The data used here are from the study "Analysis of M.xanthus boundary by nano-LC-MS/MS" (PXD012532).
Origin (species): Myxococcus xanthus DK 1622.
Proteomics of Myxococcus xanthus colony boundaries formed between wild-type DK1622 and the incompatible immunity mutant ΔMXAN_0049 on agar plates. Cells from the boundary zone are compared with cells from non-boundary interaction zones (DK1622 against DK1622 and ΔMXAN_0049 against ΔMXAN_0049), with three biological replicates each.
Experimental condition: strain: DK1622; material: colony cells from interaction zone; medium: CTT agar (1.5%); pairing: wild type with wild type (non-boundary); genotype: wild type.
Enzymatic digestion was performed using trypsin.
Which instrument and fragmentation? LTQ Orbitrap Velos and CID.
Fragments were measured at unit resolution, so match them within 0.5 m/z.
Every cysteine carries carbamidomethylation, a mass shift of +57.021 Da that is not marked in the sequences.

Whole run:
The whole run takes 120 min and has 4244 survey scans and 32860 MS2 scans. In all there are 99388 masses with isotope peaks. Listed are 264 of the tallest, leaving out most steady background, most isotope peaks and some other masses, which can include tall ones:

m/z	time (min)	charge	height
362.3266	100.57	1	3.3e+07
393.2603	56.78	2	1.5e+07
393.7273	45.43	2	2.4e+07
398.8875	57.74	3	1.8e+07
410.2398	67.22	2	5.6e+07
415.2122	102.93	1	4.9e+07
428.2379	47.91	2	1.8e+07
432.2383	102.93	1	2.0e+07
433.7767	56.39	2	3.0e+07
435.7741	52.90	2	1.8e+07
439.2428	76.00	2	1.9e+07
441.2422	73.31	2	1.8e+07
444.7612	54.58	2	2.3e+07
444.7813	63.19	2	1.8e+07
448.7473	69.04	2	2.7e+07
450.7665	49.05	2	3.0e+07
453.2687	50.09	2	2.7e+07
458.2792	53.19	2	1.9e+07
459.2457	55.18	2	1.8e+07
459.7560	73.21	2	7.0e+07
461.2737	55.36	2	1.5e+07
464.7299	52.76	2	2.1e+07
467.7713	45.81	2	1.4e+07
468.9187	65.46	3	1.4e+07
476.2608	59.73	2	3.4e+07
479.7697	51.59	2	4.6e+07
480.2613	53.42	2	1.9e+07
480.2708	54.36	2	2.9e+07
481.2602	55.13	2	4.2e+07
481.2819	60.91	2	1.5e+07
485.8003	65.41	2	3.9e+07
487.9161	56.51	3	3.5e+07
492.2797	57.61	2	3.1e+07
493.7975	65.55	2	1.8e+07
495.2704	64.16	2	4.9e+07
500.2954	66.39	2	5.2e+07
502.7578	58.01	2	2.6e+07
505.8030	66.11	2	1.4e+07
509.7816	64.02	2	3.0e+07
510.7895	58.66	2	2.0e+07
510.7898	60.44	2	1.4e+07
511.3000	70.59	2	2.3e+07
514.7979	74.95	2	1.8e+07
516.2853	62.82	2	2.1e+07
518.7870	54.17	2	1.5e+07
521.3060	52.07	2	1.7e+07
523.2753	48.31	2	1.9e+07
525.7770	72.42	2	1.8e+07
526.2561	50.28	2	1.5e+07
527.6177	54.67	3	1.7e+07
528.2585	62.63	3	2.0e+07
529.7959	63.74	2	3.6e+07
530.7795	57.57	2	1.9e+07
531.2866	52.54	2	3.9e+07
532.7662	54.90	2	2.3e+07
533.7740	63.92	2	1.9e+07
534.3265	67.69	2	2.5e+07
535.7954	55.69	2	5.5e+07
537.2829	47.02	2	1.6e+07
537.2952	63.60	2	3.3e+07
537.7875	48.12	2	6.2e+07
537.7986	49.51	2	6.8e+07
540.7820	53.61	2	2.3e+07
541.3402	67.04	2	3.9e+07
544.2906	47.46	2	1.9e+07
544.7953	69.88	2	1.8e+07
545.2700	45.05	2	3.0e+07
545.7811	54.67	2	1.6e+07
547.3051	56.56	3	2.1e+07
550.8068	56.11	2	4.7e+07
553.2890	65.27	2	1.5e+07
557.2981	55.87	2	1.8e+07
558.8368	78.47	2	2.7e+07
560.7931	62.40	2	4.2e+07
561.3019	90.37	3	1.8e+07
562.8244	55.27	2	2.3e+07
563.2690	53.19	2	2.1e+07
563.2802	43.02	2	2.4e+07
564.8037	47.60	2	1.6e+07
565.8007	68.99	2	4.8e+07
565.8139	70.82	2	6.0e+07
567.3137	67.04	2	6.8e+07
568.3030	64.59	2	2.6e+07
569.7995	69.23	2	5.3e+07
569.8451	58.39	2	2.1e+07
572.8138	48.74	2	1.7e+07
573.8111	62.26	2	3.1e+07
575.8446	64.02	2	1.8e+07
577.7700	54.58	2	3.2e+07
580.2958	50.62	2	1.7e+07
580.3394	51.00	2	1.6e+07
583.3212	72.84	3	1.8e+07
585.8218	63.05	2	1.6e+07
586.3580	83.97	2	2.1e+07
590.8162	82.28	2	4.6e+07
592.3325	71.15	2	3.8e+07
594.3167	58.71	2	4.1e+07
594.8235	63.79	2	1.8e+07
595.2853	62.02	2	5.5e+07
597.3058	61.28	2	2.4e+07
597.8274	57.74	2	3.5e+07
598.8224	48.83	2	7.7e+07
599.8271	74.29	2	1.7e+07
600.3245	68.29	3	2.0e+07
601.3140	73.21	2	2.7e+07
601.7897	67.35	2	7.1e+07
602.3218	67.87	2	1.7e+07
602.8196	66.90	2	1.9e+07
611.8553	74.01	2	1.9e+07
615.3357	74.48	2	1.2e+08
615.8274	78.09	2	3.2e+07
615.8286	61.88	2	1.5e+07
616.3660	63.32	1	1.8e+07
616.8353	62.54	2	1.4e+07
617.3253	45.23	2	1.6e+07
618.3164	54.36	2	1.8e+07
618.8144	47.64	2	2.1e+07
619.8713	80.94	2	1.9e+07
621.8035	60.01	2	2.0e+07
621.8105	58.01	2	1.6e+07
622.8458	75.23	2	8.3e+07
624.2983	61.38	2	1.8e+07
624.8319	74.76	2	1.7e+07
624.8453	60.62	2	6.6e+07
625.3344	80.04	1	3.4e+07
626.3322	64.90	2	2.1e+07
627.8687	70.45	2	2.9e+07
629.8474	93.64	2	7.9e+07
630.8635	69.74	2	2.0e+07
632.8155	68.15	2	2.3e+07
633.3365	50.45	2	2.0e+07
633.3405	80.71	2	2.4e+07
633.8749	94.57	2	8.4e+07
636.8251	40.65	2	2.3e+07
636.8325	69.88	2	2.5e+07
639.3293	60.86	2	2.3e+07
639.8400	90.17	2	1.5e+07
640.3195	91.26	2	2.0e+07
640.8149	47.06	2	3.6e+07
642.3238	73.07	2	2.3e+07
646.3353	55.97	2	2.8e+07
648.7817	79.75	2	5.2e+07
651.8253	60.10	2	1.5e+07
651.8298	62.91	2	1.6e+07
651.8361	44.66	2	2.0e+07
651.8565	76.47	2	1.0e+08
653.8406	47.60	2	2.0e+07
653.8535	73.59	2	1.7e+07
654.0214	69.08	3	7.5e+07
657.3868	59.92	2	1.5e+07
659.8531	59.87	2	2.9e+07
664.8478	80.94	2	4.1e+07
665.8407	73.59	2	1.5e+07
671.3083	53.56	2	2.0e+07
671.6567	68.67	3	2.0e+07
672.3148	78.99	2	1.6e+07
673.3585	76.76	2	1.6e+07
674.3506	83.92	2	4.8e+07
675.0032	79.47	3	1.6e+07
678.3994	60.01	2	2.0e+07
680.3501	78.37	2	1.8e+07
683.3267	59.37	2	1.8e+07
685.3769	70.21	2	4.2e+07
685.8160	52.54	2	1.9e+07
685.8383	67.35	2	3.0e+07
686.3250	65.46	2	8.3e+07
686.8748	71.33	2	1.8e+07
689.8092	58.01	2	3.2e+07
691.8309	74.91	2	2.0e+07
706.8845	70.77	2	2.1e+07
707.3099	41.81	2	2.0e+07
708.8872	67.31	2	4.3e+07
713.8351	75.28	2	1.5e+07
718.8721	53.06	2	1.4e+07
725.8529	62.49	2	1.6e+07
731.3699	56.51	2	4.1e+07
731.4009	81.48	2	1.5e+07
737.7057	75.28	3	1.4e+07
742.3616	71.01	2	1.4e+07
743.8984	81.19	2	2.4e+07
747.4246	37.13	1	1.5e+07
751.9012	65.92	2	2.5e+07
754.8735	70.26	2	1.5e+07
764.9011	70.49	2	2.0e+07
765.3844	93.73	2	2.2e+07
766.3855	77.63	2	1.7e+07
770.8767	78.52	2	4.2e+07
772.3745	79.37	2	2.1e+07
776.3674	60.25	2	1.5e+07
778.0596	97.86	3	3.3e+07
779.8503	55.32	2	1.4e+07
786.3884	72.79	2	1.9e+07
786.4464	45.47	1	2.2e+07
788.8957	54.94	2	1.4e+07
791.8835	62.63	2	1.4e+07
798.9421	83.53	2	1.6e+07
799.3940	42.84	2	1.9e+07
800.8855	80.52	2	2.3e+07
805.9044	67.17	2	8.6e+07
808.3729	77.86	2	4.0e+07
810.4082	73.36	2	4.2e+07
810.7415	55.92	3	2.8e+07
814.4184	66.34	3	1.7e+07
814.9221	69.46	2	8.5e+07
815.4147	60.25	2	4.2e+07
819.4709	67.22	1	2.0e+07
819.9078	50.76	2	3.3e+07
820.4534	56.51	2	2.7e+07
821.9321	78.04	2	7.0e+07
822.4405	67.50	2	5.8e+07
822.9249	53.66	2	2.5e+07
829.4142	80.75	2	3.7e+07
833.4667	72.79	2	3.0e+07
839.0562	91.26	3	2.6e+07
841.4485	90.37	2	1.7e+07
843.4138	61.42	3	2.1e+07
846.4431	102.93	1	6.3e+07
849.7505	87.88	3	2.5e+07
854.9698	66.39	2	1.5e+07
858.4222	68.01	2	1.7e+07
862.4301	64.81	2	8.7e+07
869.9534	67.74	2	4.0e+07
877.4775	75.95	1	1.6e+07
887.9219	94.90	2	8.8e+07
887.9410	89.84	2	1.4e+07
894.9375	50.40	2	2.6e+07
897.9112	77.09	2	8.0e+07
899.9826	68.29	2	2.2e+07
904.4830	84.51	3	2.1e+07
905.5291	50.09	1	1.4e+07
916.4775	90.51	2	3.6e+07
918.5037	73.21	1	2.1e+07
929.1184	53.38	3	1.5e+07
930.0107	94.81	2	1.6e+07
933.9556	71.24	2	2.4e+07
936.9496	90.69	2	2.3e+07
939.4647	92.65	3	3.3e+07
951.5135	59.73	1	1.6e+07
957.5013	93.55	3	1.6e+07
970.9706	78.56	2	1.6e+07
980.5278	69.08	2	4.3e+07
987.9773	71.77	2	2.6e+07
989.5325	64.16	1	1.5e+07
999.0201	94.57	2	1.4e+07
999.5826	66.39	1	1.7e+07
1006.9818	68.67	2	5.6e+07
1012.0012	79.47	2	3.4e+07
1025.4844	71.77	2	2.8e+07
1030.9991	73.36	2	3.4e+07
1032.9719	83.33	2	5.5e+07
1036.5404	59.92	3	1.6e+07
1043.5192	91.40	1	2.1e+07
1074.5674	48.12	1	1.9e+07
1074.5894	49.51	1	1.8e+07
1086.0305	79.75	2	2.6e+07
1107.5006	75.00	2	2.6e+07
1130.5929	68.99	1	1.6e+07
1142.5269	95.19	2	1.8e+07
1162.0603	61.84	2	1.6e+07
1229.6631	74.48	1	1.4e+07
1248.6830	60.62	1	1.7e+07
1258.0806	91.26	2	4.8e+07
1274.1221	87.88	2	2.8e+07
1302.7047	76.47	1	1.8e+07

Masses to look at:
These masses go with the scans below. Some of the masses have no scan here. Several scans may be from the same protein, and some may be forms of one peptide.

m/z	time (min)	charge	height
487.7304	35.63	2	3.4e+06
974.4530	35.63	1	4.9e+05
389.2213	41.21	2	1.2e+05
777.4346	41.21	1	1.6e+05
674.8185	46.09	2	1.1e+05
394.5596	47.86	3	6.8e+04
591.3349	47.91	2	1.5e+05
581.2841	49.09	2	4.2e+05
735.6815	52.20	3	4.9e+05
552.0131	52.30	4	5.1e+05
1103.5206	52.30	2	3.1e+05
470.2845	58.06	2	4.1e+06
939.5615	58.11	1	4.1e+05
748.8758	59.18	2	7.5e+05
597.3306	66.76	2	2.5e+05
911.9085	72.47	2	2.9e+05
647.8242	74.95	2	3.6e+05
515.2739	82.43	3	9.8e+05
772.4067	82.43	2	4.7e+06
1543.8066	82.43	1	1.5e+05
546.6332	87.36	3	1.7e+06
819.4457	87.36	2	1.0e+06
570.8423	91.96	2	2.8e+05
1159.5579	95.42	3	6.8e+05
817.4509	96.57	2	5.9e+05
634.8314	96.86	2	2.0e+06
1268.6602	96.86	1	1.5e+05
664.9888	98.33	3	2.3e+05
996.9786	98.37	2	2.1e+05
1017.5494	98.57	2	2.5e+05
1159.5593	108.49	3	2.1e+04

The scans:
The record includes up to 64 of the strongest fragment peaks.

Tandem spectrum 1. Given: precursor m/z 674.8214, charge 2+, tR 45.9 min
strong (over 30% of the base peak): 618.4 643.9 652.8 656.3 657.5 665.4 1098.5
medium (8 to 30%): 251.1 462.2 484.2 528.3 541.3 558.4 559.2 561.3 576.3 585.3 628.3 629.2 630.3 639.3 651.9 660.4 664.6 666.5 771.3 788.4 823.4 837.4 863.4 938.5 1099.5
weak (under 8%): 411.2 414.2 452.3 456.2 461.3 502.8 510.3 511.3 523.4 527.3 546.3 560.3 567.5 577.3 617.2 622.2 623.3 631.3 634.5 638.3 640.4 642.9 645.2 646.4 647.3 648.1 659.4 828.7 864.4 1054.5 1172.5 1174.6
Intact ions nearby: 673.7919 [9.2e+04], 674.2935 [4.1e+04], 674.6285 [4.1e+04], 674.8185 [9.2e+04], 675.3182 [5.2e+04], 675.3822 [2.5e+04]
Match: LHCDYVVASER
Match probability: 0.99
Source protein: Enoyl-CoA hydratase/isomerase family protein (MXAN_7157, Q1CWF3)
Marked peaks:
b2+	251.1
b3+	411.2
y4+	462.2
y5+	561.3
y10++	618.4
y6+	660.4
prec-H2O++	665.4
b6+	788.4
y7+	823.4
y8+	938.5
y9+	1098.5
y9+ M+1	1099.5
b10+	1174.6

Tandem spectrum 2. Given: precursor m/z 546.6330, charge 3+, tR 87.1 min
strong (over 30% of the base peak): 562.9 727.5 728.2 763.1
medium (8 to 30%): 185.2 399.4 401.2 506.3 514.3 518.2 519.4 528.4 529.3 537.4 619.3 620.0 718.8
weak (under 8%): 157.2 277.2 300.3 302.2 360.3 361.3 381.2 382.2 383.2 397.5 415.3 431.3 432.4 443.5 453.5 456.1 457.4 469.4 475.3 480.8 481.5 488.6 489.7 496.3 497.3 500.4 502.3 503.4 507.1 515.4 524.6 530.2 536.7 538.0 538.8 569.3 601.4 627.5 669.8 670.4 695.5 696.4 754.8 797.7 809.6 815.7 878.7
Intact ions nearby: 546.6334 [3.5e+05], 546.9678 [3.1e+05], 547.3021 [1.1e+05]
Match: LADTLLTLVEAHGER
Match probability: 0.99
Source protein: Transcriptional regulator MrpC (mrpC, Q1D244)
Marked peaks:
b2+	185.2
b3+	300.3
b4-H2O+	383.2
y7++	399.4
b4+	401.2
b5-H2O+	496.3
y9++	506.3
b5+	514.3
b5+ M+1	515.4
y10++	562.9
y5+	569.3
y11++	619.3
b6+	627.5
y13++	727.5
y14++	763.1

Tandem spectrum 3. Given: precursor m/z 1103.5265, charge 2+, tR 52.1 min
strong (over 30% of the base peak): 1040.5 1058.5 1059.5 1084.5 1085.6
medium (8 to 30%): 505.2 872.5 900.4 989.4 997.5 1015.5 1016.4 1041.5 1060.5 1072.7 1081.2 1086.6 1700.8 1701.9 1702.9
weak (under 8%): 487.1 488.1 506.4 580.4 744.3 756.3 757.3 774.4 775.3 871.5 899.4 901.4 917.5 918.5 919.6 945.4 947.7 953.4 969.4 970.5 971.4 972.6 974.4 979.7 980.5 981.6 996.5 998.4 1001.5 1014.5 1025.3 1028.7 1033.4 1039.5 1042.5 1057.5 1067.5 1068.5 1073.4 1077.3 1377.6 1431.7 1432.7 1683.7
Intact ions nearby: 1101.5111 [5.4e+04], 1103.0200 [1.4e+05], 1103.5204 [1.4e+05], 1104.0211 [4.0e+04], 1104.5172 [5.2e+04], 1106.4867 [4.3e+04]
Match: VESFPHNSTIYRPGDNTDR picked at isotope +1
Match probability: 0.85
Alternative assignments: other (confidence 0.15)
Source protein: Transcriptional regulator MrpC (mrpC, Q1D244)
Marked peaks:
y4-NH3+	488.1
y4+	505.2
y7-H2O+	756.3
y7+	774.4
y7+ M+1	775.3
a9+	971.4
y17++	989.4
a10+	1084.5
y12-NH3+	1377.6
b12+	1431.7
b12+ M+1	1432.7
b15-NH3+	1683.7
b15+	1700.8
b15+ M+1	1701.9

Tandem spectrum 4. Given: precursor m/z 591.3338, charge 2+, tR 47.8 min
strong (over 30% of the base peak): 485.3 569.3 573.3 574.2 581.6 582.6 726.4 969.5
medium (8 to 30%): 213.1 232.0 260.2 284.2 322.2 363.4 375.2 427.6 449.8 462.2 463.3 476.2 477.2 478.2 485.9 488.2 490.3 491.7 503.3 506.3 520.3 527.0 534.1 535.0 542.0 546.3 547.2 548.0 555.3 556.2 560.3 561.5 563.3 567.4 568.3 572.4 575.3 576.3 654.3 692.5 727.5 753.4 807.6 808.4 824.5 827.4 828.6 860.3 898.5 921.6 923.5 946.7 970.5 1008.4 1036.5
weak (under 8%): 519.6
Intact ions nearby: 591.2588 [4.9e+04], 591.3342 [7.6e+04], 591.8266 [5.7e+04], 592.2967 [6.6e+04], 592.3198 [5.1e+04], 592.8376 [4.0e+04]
Match: VIAATHVDLSR
Match probability: 0.99
Source protein: DNA-binding reponse regulator HsfA (hsfA, Q1D1F9)
Marked peaks:
b2+	213.1
b3+	284.2
y3+	375.2
y8++	449.8
y9++	485.3
y4+	490.3
y10++	542.0
prec-H2O++	582.6
b7+	692.5
y6+	726.4
y6+ M+1	727.5
y7+	827.4
y7+ M+1	828.6
y8+	898.5
y9+	969.5
y9+ M+1	970.5

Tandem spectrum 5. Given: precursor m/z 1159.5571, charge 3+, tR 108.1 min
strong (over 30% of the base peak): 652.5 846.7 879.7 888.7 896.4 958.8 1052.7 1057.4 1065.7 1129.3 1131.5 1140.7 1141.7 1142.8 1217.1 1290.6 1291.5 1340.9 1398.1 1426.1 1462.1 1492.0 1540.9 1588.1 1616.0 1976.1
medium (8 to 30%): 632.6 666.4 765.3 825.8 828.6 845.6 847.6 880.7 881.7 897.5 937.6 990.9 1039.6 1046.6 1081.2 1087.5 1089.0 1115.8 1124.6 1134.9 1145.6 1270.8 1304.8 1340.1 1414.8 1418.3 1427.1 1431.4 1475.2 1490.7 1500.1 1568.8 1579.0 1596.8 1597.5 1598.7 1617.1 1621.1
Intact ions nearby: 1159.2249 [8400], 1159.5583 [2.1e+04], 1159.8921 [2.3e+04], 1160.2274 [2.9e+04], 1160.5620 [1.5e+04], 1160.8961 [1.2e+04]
Match: AVLLTGAGNVFTAGN(+0.98)DIGDFMEHPPAGEDSAVFR
Match probability: 0.30
Alternative assignments: AVLLTGAGNVFTAGNDIGDFMEHPPAGEDSAVFR picked at isotope +1 (confidence 0.30); AVLLTGAGN(+0.98)VFTAGNDIGDFMEHPPAGEDSAVFR (confidence 0.20); other (confidence 0.20)
Source protein: Enoyl-CoA hydratase/isomerase family protein (MXAN_7157, Q1CWF3), if the peptide is right
Marked peaks (best match):
y15++	845.6
b10+	896.4
b10+ M+1	897.5
b22-H2O++	1089.0
y21++	1131.5
y11+	1145.6
y24++	1291.5
y25++	1340.9
y26++	1398.1
y27++	1426.1
y28++	1462.1
y30++	1540.9
b17+	1616.0
b17+ M+1	1617.1

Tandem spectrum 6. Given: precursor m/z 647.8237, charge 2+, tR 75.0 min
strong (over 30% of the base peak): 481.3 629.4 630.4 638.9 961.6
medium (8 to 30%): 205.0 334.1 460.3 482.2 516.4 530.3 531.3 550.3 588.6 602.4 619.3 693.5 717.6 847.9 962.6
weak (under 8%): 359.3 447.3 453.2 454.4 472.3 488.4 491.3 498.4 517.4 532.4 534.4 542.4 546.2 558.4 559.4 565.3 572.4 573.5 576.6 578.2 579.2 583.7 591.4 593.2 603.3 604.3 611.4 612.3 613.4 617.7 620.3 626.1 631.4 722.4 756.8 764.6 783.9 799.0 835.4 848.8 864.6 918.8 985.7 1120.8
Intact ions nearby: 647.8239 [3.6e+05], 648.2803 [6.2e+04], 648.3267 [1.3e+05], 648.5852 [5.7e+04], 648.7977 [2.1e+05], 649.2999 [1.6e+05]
Match: FGEPFDAATALR
Match probability: 0.99
Source protein: Enoyl-CoA hydratase/isomerase family protein (MXAN_7157, Q1CWF3)
Marked peaks:
b2+	205.0
b3+	334.1
y3+	359.3
y4+	460.3
y9++	481.3
y5+	531.3
y5+ M+1	532.4
a5+	550.3
b5+	578.2
y6+	602.4
y6+ M+1	603.3
prec-H2O++	638.9
b6+	693.5
y7+	717.6
b8+	835.4
y8+	864.6
y9+	961.6
y9+ M+1	962.6

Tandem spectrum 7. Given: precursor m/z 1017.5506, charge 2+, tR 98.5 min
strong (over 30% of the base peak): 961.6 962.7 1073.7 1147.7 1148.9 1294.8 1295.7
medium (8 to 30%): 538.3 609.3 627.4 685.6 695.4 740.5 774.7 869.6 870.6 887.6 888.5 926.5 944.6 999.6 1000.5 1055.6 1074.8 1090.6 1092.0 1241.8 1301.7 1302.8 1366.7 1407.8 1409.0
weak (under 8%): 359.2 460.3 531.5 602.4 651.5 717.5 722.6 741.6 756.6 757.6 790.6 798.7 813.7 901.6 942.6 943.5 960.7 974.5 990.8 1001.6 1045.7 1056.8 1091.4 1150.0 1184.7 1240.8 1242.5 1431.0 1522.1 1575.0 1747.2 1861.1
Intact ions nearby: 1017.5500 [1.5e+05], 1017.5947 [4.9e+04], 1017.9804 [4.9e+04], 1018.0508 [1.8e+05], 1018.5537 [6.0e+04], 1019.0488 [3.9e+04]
Relative to scan 6, the neutral mass is about 739.45 Da heavier. Shared peaks include scan 6's y3+, y4+, y5+, y6+, y7+ and y9+. Shifted by that mass: that scan's b2+ to 944.6 (b9+ here), b3+ to 1073.7 (b10+ here), b8+ to 1575.0 (b15+ here).
Match: LASELLLFGEPFDAATALR
Match probability: 0.99
Source protein: Enoyl-CoA hydratase/isomerase family protein (MXAN_7157, Q1CWF3)
Marked peaks:
y3+	359.2
y4+	460.3
y5+	531.5
y6+	602.4
b6+	627.4
y13-H2O++	695.4
y7+	717.5
b7-H2O+	722.6
b7+	740.5
b7+ M+1	741.6
b8-H2O+	869.6
b8-H2O+ M+1	870.6
b8+	887.6
b8+ M+1	888.5
b9-H2O+	926.5
y9-H2O+	943.5
b9+	944.6
y9+	961.6
y9+ M+1	962.7
a10+	1045.7
b10-H2O+	1055.6
b10+	1073.7
b10+ M+1	1074.8
y10+	1090.6
y10+ M+1	1091.4
y11+	1147.7
y11+ M+1	1148.9
y12+	1294.8
y12+ M+1	1295.7
y13+	1407.8
y13+ M+1	1409.0
b15+	1575.0

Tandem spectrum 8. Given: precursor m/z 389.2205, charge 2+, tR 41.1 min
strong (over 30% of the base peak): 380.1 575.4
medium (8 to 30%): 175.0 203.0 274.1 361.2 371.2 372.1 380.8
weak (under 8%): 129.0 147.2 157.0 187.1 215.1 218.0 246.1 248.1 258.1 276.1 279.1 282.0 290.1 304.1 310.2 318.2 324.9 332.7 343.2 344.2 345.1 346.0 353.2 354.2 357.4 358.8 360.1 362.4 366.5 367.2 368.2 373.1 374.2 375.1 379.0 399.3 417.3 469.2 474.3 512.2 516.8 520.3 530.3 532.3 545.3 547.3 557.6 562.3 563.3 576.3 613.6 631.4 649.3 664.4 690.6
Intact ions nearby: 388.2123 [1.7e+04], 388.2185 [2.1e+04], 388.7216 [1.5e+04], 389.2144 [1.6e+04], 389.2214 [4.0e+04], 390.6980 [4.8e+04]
Match: SDTLLTK
Match probability: 0.99
Source protein: Enoyl-CoA hydratase/isomerase family protein (MXAN_7157, Q1CWF3)
Marked peaks:
y1+	147.2
a2+	175.0
b2+	203.0
y2+	248.1
a3+	276.1
b3+	304.1
y3-H2O+	343.2
y3+	361.2
y3+ M+1	362.4
prec-H2O++	380.1
y4+	474.3
b5+	530.3
y5+	575.4
y5+ M+1	576.3
b6+	631.4

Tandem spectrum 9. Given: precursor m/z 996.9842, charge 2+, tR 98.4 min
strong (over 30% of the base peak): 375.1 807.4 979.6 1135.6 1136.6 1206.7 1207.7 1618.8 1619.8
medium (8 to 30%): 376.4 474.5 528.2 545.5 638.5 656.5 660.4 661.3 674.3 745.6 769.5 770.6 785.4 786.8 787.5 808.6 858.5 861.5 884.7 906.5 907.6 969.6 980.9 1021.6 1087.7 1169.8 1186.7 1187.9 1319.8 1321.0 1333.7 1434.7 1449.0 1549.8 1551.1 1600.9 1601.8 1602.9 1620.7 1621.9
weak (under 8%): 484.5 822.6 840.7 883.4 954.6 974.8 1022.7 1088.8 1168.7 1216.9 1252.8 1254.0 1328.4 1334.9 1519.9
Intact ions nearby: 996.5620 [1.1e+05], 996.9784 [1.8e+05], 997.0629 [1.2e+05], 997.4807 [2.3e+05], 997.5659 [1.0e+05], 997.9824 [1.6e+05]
Match: SAITADDIANDVFDAVAER
Match probability: 0.99
Source protein: Oxidoreductase, short chain dehydrogenase/reductase family (MXAN_5896, Q1CZZ0)
Marked peaks:
y3+	375.1
y4+	474.5
y5+	545.5
b7-H2O+	656.5
y6+	660.4
y6+ M+1	661.3
b7+	674.3
b8-H2O+	769.5
b8+	787.5
y7+	807.4
y7+ M+1	808.6
b9-H2O+	840.7
b9+	858.5
y16++	861.5
y8+	906.5
y8+ M+1	907.6
b10-H2O+	954.6
y9+	1021.6
b11+	1087.7
b11+ M+1	1088.8
y10+	1135.6
y10+ M+1	1136.6
b12-H2O+	1168.7
b12-NH3+	1169.8
b12+	1186.7
y11+	1206.7
y11+ M+1	1207.7
y12+	1319.8
y12+ M+1	1321.0
b13+	1333.7
b13+ M+1	1334.9
y13+	1434.7
b15+	1519.9
y14+	1549.8
b16-H2O+	1600.9
b16+	1618.8
b16+ M+1	1619.8

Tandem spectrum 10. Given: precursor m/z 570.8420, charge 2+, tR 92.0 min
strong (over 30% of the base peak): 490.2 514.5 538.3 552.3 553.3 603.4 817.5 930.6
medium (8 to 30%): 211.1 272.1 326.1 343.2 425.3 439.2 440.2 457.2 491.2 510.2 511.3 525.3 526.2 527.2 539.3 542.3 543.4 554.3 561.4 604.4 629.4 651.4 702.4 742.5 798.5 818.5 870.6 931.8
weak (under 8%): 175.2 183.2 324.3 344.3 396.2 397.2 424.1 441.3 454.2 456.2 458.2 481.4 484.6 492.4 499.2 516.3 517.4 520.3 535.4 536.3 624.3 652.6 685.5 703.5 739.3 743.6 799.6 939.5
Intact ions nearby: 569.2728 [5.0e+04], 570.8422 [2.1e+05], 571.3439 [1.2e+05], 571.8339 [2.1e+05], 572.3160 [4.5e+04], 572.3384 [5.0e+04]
Match: LPLDVLFAPR
Match probability: 0.99
Source protein: Acetyltransferase, GNAT family (MXAN_4576, Q1D3M9)
Marked peaks:
y1+	175.2
a2+	183.2
b2+	211.1
y2+	272.1
b3+	324.3
y3-NH3+	326.1
y3+	343.2
b4+	439.2
b4+ M+1	440.2
y4+	490.2
y4+ M+1	491.2
y9++	514.5
b5-H2O+	520.3
b5+	538.3
b5+ M+1	539.3
y5+	603.4
y5+ M+1	604.4
b6+	651.4
y6-NH3+	685.5
y6+	702.4
y6+ M+1	703.5
b7+	798.5
b7+ M+1	799.6
y7+	817.5
y7+ M+1	818.5
y8+	930.6

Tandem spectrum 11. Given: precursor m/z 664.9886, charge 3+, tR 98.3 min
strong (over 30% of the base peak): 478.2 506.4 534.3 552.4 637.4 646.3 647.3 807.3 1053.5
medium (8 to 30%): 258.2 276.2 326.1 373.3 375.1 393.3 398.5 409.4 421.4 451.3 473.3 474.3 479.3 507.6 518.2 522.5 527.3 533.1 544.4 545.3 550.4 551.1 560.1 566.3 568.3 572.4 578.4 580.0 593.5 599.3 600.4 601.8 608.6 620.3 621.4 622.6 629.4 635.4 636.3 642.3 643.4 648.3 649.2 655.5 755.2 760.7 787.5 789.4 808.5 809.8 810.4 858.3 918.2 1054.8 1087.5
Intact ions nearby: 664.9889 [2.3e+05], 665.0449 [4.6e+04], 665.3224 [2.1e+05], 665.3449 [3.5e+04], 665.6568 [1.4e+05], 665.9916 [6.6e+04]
Same neutral mass as scan 9, at another charge and at about the same time. Shared peaks include that scan's b9+, b11+, y3+, y4+, y5+ and y7+.
Match: SAITADDIANDVFDAVAER
Match probability: 0.99
Source protein: Oxidoreductase, short chain dehydrogenase/reductase family (MXAN_5896, Q1CZZ0)
Marked peaks:
b4+	373.3
y3+	375.1
y4+	474.3
b11++	544.4
y5+	545.3
y10++	568.3
y6-H2O+	642.3
y7-H2O+	789.4
y7+	807.3
y7+ M+1	808.5
b16++	809.8
b9+	858.3
y17++	918.2
b11+	1087.5

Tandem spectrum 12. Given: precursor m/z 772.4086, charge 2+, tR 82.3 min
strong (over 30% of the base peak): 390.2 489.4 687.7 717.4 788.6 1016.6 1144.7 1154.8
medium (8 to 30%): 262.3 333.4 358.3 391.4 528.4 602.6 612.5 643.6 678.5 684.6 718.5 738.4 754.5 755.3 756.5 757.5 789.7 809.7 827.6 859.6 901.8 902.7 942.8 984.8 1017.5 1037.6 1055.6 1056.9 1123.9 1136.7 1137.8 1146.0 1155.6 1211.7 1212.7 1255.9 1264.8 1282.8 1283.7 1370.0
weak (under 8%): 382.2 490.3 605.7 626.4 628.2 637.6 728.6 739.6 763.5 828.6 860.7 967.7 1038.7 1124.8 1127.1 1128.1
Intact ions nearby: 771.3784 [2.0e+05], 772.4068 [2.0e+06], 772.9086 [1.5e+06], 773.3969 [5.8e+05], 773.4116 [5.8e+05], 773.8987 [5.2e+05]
Match: GITQQDLADLVGASR
Match probability: 0.99
Source protein: Transcriptional regulator MrpC (mrpC, Q1D244)
Marked peaks:
y2+	262.3
y3+	333.4
b4-H2O+	382.2
y4+	390.2
y4+ M+1	391.4
y5+	489.4
y5+ M+1	490.3
b5+	528.4
y6+	602.6
b6-NH3+	626.4
b6+	643.6
y13++	687.7
y7+	717.4
y7+ M+1	718.5
a7+	728.6
b7-H2O+	738.4
b7+	756.5
b7+ M+1	757.5
prec-H2O++	763.5
y8+	788.6
y8+ M+1	789.7
b8-H2O+	809.7
b8+	827.6
b8+ M+1	828.6
y9+	901.8
y9+ M+1	902.7
b9+	942.8
y10+	1016.6
y10+ M+1	1017.5
b10-H2O+	1037.6
b10+	1055.6
b11-H2O+	1136.7
y11+	1144.7
b11+	1154.8
b11+ M+1	1155.6
b12+	1211.7
b12+ M+1	1212.7
b13-H2O+	1264.8
b13+	1282.8
b13+ M+1	1283.7
b14+	1370.0

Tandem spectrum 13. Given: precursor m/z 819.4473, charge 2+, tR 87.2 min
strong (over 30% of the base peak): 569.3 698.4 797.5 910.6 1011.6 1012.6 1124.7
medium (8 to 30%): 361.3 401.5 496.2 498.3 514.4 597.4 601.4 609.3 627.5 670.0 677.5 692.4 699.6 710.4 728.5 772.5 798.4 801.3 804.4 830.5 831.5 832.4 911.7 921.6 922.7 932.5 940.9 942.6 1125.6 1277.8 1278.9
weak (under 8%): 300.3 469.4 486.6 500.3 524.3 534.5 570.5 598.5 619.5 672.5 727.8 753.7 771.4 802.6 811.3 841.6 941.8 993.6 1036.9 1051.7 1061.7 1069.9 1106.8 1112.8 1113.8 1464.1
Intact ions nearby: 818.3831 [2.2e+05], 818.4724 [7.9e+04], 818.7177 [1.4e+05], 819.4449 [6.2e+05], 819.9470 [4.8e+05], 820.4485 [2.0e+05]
Same neutral mass as scan 2, at another charge and at about the same time. The peaks in common include that scan's b3+, b4+, b5+, b6+, y5+ and y11++.
Match: LADTLLTLVEAHGER
Match probability: 0.99
Source protein: Transcriptional regulator MrpC (mrpC, Q1D244)
Marked peaks:
b3+	300.3
y3+	361.3
b4+	401.5
y4+	498.3
b5+	514.4
y5+	569.3
b6-H2O+	609.3
y11++	619.5
b6+	627.5
y12++	670.0
y6+	698.4
y6+ M+1	699.6
b7-H2O+	710.4
b7+	728.5
y7+	797.5
y7+ M+1	798.4
b8+	841.6
y8+	910.6
y8+ M+1	911.7
b9-H2O+	922.7
y9-H2O+	993.6
y9+	1011.6
y9+ M+1	1012.6
b10-H2O+	1051.7
b10+	1069.9
y10-H2O+	1106.8
y10+	1124.7
y10+ M+1	1125.6
b12+	1277.8
b12+ M+1	1278.9

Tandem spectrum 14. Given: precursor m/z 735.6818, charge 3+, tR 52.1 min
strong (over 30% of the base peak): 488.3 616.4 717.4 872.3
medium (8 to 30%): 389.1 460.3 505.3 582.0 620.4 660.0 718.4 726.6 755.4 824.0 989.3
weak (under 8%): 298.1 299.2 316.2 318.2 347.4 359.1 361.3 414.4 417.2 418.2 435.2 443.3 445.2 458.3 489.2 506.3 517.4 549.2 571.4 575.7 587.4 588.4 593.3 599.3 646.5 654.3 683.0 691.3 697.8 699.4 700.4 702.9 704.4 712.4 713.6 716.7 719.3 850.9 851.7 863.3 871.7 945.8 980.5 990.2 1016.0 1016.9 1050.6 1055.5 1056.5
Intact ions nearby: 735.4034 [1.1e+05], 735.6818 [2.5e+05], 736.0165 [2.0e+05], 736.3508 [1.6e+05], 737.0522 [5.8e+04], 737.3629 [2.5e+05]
Match: VESFPHNSTIYRPGDNTDR
Match probability: 0.99
Source protein: Transcriptional regulator MrpC (mrpC, Q1D244)
Marked peaks:
b3-H2O+	298.1
b3+	316.2
b4-H2O+	445.2
y4-NH3+	488.3
y4-NH3+ M+1	489.2
y4+	505.3
y4+ M+1	506.3
y15+++	582.0
y5+	620.4
y17+++	660.0
b15++	850.9
y15++	872.3
y17++	989.3
b18++	1016.0

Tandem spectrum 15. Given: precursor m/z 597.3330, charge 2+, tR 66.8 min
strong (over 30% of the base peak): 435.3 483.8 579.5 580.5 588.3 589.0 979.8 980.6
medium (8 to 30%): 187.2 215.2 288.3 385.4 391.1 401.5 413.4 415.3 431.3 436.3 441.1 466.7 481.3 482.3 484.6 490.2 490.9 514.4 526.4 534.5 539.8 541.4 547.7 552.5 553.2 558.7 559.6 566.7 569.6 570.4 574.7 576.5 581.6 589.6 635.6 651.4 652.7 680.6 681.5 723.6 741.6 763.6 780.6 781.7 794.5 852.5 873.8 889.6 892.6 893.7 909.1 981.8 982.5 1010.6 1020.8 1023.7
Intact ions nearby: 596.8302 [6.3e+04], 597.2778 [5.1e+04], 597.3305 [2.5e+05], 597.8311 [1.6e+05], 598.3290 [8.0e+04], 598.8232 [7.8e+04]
Match: TLSEQTVFLR
Match probability: 0.99
Source protein: Acetyltransferase, GNAT family (MXAN_4576, Q1D3M9)
Marked peaks:
a2+	187.2
b2+	215.2
y2+	288.3
b4-H2O+	413.4
b4+	431.3
y3+	435.3
y3+ M+1	436.3
y4+	534.5
b5-H2O+	541.4
prec-H2O++	588.3
y5+	635.6
b7-H2O+	741.6
y6+	763.6
b8-NH3+	889.6
y7+	892.6
y8+	979.8
y8+ M+1	980.6

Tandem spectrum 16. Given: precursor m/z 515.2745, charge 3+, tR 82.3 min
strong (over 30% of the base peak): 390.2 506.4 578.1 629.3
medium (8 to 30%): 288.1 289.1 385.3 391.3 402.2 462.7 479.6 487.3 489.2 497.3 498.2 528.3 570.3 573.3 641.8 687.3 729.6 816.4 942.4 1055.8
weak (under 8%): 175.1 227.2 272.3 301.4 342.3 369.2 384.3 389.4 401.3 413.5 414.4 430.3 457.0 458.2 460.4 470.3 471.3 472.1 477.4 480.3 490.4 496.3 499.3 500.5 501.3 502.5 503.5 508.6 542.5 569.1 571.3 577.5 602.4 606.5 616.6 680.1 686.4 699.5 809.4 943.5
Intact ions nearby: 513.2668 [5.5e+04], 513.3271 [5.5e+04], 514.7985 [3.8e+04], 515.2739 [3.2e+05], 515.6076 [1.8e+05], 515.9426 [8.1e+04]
The same neutral mass as scan 12, at another charge and at about the same time. Shared peaks include scan 12's b5+, b9+, y4+, y5+, y6+ and y13++.
Match: GITQQDLADLVGASR
Match probability: 0.99
Source protein: Transcriptional regulator MrpC (mrpC, Q1D244)
Marked peaks:
y1+	175.1
y4+	390.2
y4+ M+1	391.3
b9-H2O++	462.7
y5+	489.2
y5+ M+1	490.4
b5+	528.3
y11++	573.3
b11++	578.1
y6+	602.4
b12++	606.5
b13++	641.8
y13++	687.3
b8-H2O+	809.4
b9+	942.4
b9+ M+1	943.5

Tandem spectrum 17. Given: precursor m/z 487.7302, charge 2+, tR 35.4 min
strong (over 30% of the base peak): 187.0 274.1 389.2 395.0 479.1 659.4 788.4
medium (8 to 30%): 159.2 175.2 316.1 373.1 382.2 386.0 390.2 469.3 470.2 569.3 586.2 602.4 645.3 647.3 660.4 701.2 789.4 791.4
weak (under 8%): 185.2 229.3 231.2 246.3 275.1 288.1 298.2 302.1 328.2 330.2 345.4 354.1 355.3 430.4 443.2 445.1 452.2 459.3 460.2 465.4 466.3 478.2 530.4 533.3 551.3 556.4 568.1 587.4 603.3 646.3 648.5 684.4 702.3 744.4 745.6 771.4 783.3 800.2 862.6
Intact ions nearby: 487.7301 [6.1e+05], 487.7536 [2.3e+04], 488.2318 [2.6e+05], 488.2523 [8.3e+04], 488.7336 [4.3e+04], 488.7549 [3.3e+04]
Match: DAEGNVDVR
Match probability: 0.99
Source protein: Enoyl-CoA hydratase/isomerase family protein (MXAN_7157, Q1CWF3)
Marked peaks:
a2+	159.2
y1+	175.2
b2+	187.0
y2+	274.1
a3+	288.1
b3-H2O+	298.2
b3+	316.1
b4+	373.1
y3+	389.2
y3+ M+1	390.2
y7++	395.0
b5-NH3+ or y4-H2O+	470.2
prec-H2O++	479.1
b6-NH3+	569.3
b6+	586.2
y5+	602.4
y5+ M+1	603.3
y6+	659.4
y6+ M+1	660.4
b7+	701.2
b7+ M+1	702.3
y7-NH3+	771.4
b8-NH3+	783.3
y7+	788.4
y7+ M+1	789.4
b8+	800.2

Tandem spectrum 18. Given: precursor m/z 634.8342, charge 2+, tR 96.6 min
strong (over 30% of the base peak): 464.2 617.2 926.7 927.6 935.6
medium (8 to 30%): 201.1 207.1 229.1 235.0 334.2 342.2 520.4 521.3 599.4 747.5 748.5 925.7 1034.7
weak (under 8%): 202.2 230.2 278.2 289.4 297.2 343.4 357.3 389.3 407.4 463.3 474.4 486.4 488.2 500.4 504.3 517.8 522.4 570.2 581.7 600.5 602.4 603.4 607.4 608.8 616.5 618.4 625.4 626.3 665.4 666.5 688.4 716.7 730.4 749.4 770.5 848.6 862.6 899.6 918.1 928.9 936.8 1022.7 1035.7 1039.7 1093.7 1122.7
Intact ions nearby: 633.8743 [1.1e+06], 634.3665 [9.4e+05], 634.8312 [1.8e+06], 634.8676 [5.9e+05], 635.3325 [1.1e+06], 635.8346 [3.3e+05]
Match: SFVSTLINEMK
Match probability: 0.99
Source protein: Transcriptional regulator MrpC (mrpC, Q1D244)
Marked peaks:
a2+	207.1
b2+	235.0
y2+	278.2
b3+	334.2
y3-H2O+	389.3
y3+	407.4
y9++	517.8
y4+	521.3
a6+	607.4
y6+	747.5
y7+	848.6
b8+	862.6
y8+	935.6
y8+ M+1	936.8
y9+	1034.7
y9+ M+1	1035.7
b10+	1122.7

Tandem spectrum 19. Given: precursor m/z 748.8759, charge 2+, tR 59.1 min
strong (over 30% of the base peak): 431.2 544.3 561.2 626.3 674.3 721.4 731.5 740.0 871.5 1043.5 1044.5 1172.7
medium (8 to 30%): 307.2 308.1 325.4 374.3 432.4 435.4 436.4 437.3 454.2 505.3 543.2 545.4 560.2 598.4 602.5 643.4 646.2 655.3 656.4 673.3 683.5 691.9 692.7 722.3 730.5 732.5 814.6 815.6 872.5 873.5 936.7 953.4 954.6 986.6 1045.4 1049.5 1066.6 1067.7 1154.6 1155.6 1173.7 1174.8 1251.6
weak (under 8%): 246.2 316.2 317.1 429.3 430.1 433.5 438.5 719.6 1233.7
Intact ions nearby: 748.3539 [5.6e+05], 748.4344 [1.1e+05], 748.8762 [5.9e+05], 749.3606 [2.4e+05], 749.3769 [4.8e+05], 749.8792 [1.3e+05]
Match: NPLEGDGGNVLGQAR
Match probability: 0.99
Source protein: Peptidase (HNV28_06645, A0A7Y4IEW7)
Marked peaks:
y2+	246.2
b3-H2O+	307.2
b3-NH3+	308.1
b3+	325.4
y3+	374.3
y4+	431.2
y4+ M+1	432.4
b4-NH3+	437.3
b4+	454.2
y5+	544.3
y5+ M+1	545.4
a6+	598.4
b6+	626.3
y6+	643.4
y14++	691.9
prec-H2O++	740.0
y8+	814.6
y8+ M+1	815.6
y9+	871.5
y9+ M+1	872.5
b10+	953.4
y10+	986.6
y11+	1043.5
y11+ M+1	1044.5
b11-NH3+	1049.5
b11+	1066.6
b11+ M+1	1067.7
y12-H2O+	1154.6
y12-H2O+ M+1	1155.6
y12+	1172.7
y12+ M+1	1173.7
b13-H2O+	1233.7
b13+	1251.6

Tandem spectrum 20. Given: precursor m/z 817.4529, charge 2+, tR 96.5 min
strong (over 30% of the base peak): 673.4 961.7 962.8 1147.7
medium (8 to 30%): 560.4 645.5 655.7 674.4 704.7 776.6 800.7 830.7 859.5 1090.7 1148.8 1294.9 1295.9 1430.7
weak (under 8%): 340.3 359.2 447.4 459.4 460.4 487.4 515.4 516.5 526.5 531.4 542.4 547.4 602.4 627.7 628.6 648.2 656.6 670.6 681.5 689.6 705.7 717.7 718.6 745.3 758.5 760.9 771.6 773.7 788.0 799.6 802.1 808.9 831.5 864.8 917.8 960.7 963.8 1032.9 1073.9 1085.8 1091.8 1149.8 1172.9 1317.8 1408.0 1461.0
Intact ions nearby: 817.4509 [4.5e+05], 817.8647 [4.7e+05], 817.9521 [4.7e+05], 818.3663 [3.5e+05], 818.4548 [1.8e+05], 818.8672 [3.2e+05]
Against scan 6, this peptide measures about 339.26 Da heavier. Recurring here: scan 6's y3+, y5+, y6+ and y9+. Moved by the same mass: that scan's b3+ to 673.4 (b6+ here).
Match: LLLFGEPFDAATALR
Match probability: 0.99
Source protein: Enoyl-CoA hydratase/isomerase family protein (MXAN_7157, Q1CWF3)
Marked peaks:
b3+	340.3
y3+	359.2
a4+	459.4
b4+	487.4
a5+	516.5
b5-H2O+	526.5
y5+	531.4
y6+	602.4
a6+	645.5
b6-H2O+	655.7
b6-H2O+ M+1	656.6
b6+	673.4
b6+ M+1	674.4
y13++	704.7
y9+	961.7
y9+ M+1	962.8
b10-H2O+	1085.8
y10+	1090.7
y10+ M+1	1091.8
y11+	1147.7
y11+ M+1	1148.8
y12+	1294.9
y12+ M+1	1295.9

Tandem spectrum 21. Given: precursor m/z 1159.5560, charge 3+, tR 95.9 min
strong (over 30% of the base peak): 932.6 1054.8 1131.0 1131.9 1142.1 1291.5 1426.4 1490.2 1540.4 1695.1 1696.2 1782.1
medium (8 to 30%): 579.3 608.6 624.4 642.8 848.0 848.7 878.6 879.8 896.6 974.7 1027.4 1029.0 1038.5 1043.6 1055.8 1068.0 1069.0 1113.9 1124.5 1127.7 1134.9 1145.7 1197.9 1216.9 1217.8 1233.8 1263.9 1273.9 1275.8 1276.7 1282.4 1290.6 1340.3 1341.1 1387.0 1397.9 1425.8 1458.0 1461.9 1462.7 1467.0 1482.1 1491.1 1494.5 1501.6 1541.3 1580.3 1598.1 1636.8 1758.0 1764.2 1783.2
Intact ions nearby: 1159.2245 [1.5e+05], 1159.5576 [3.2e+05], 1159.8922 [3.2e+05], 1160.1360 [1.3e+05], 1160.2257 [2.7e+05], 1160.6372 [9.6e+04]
Match: AVLLTGAGNVFTAGNDIGDFMEHPPAGEDSAVFR picked at isotope +1
Match probability: 0.55
Alternative assignments: AVLLTGAGNVFTAGN(+0.98)DIGDFMEHPPAGEDSAVFR (confidence 0.25); other (confidence 0.20)
Source protein: Enoyl-CoA hydratase/isomerase family protein (MXAN_7157, Q1CWF3), if the peptide is right
Marked peaks (best match):
y5+	579.3
b13++ or b7-H2O+	608.6
b10-H2O+	878.6
b10+	896.6
y28+++	974.7
y30+++	1027.4
b11+	1043.6
b12-NH3+ or y11-H2O+	1127.7
y21++	1131.0
y11+	1145.7
y24++	1290.6
y25++	1340.3
b15+	1387.0
y27++	1425.8
y30++	1540.4

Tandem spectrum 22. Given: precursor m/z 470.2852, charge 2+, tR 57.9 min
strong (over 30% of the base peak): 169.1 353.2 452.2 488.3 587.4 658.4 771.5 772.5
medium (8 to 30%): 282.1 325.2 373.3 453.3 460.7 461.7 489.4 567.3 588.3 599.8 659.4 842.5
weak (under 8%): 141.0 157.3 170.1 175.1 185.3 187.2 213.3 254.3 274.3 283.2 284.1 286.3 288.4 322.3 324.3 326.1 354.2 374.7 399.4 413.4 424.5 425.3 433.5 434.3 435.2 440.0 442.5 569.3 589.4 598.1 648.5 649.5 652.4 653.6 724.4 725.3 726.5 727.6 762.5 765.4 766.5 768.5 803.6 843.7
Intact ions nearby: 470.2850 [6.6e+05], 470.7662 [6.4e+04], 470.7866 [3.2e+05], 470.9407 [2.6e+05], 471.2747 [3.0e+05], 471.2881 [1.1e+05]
Match: PALAVDVVR
Match probability: 0.99
Source protein: Transcriptional regulator MrpC (mrpC, Q1D244)
Marked peaks:
b2+	169.1
y1+	175.1
y2+	274.3
b3+	282.1
a4+	325.2
b4+	353.2
b4+ M+1	354.2
y3+	373.3
b5+	452.2
b5+ M+1	453.3
y4+	488.3
y4+ M+1	489.4
b6+	567.3
y5-H2O+	569.3
y5+	587.4
y5+ M+1	588.3
y6+	658.4
y6+ M+1	659.4
b8+	765.4
y7+	771.5
y7+ M+1	772.5
y8+	842.5

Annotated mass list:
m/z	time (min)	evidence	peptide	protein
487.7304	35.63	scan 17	DAEGNVDVR	Enoyl-CoA hydratase/isomerase family protein (Q1CWF3)
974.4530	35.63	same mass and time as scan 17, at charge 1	DAEGNVDVR	Enoyl-CoA hydratase/isomerase family protein (Q1CWF3)
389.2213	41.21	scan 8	SDTLLTK	Enoyl-CoA hydratase/isomerase family protein (Q1CWF3)
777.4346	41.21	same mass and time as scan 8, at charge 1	SDTLLTK	Enoyl-CoA hydratase/isomerase family protein (Q1CWF3)
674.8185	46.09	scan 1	LHCDYVVASER	Enoyl-CoA hydratase/isomerase family protein (Q1CWF3)
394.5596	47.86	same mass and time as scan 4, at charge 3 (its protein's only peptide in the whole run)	VIAATHVDLSR	hsfA (rests on one peptide)
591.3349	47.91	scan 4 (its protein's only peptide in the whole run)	VIAATHVDLSR	hsfA (rests on one peptide)
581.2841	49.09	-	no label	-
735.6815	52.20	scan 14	VESFPHNSTIYRPGDNTDR	mrpC
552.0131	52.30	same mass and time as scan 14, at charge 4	VESFPHNSTIYRPGDNTDR	mrpC
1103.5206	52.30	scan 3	VESFPHNSTIYRPGDNTDR picked at isotope +1	mrpC
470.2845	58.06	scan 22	PALAVDVVR	mrpC
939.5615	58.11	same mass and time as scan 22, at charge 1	PALAVDVVR	mrpC
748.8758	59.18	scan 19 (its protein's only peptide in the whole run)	NPLEGDGGNVLGQAR	Peptidase (A0A7Y4IEW7) (rests on one peptide)
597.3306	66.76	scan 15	TLSEQTVFLR	Acetyltransferase, GNAT family (Q1D3M9)
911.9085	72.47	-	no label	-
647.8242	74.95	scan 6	FGEPFDAATALR	Enoyl-CoA hydratase/isomerase family protein (Q1CWF3)
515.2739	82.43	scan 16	GITQQDLADLVGASR	mrpC
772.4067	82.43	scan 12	GITQQDLADLVGASR	mrpC
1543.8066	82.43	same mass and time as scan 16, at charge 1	GITQQDLADLVGASR	mrpC
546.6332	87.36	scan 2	LADTLLTLVEAHGER	mrpC
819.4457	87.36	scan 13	LADTLLTLVEAHGER	mrpC
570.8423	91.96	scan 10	LPLDVLFAPR	Acetyltransferase, GNAT family (Q1D3M9)
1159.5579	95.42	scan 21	AVLLTGAGNVFTAGNDIGDFMEHPPAGEDSAVFR picked at isotope +1 (uncertain)	Enoyl-CoA hydratase/isomerase family protein (Q1CWF3), if the peptide is right
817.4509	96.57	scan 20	LLLFGEPFDAATALR	Enoyl-CoA hydratase/isomerase family protein (Q1CWF3)
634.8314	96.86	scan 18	SFVSTLINEMK	mrpC
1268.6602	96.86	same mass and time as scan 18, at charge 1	SFVSTLINEMK	mrpC
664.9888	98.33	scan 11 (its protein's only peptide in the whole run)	SAITADDIANDVFDAVAER	Oxidoreductase, short chain dehydrogenase/reductase family (Q1CZZ0) (rests on one peptide)
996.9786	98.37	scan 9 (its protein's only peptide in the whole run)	SAITADDIANDVFDAVAER	Oxidoreductase, short chain dehydrogenase/reductase family (Q1CZZ0) (rests on one peptide)
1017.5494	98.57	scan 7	LASELLLFGEPFDAATALR	Enoyl-CoA hydratase/isomerase family protein (Q1CWF3)
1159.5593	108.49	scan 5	AVLLTGAGNVFTAGN(+0.98)DIGDFMEHPPAGEDSAVFR (only a guess)	Enoyl-CoA hydratase/isomerase family protein (Q1CWF3), if the peptide is right

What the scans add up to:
- Scans 1, 6, 7, 8, 17 and 20: 6 peptides of Enoyl-CoA hydratase/isomerase family protein (MXAN_7157, Q1CWF3). These scans cover residues 2-8, 41-49, 112-122 and 152-170 of its 250 residues. Scans 5 and 21 may belong here too.
- Scans 2, 3, 12, 13, 14, 16, 18 and 22: 5 peptides of Transcriptional regulator MrpC (mrpC, Q1D244). These scans cover residues 48-66, 137-145, 170-184 and 195-220 of its 248 residues.
- Scans 10 and 15: 2 peptides of Acetyltransferase, GNAT family (MXAN_4576, Q1D3M9). These scans cover residues 29-38 and 779-788 of its 916 residues.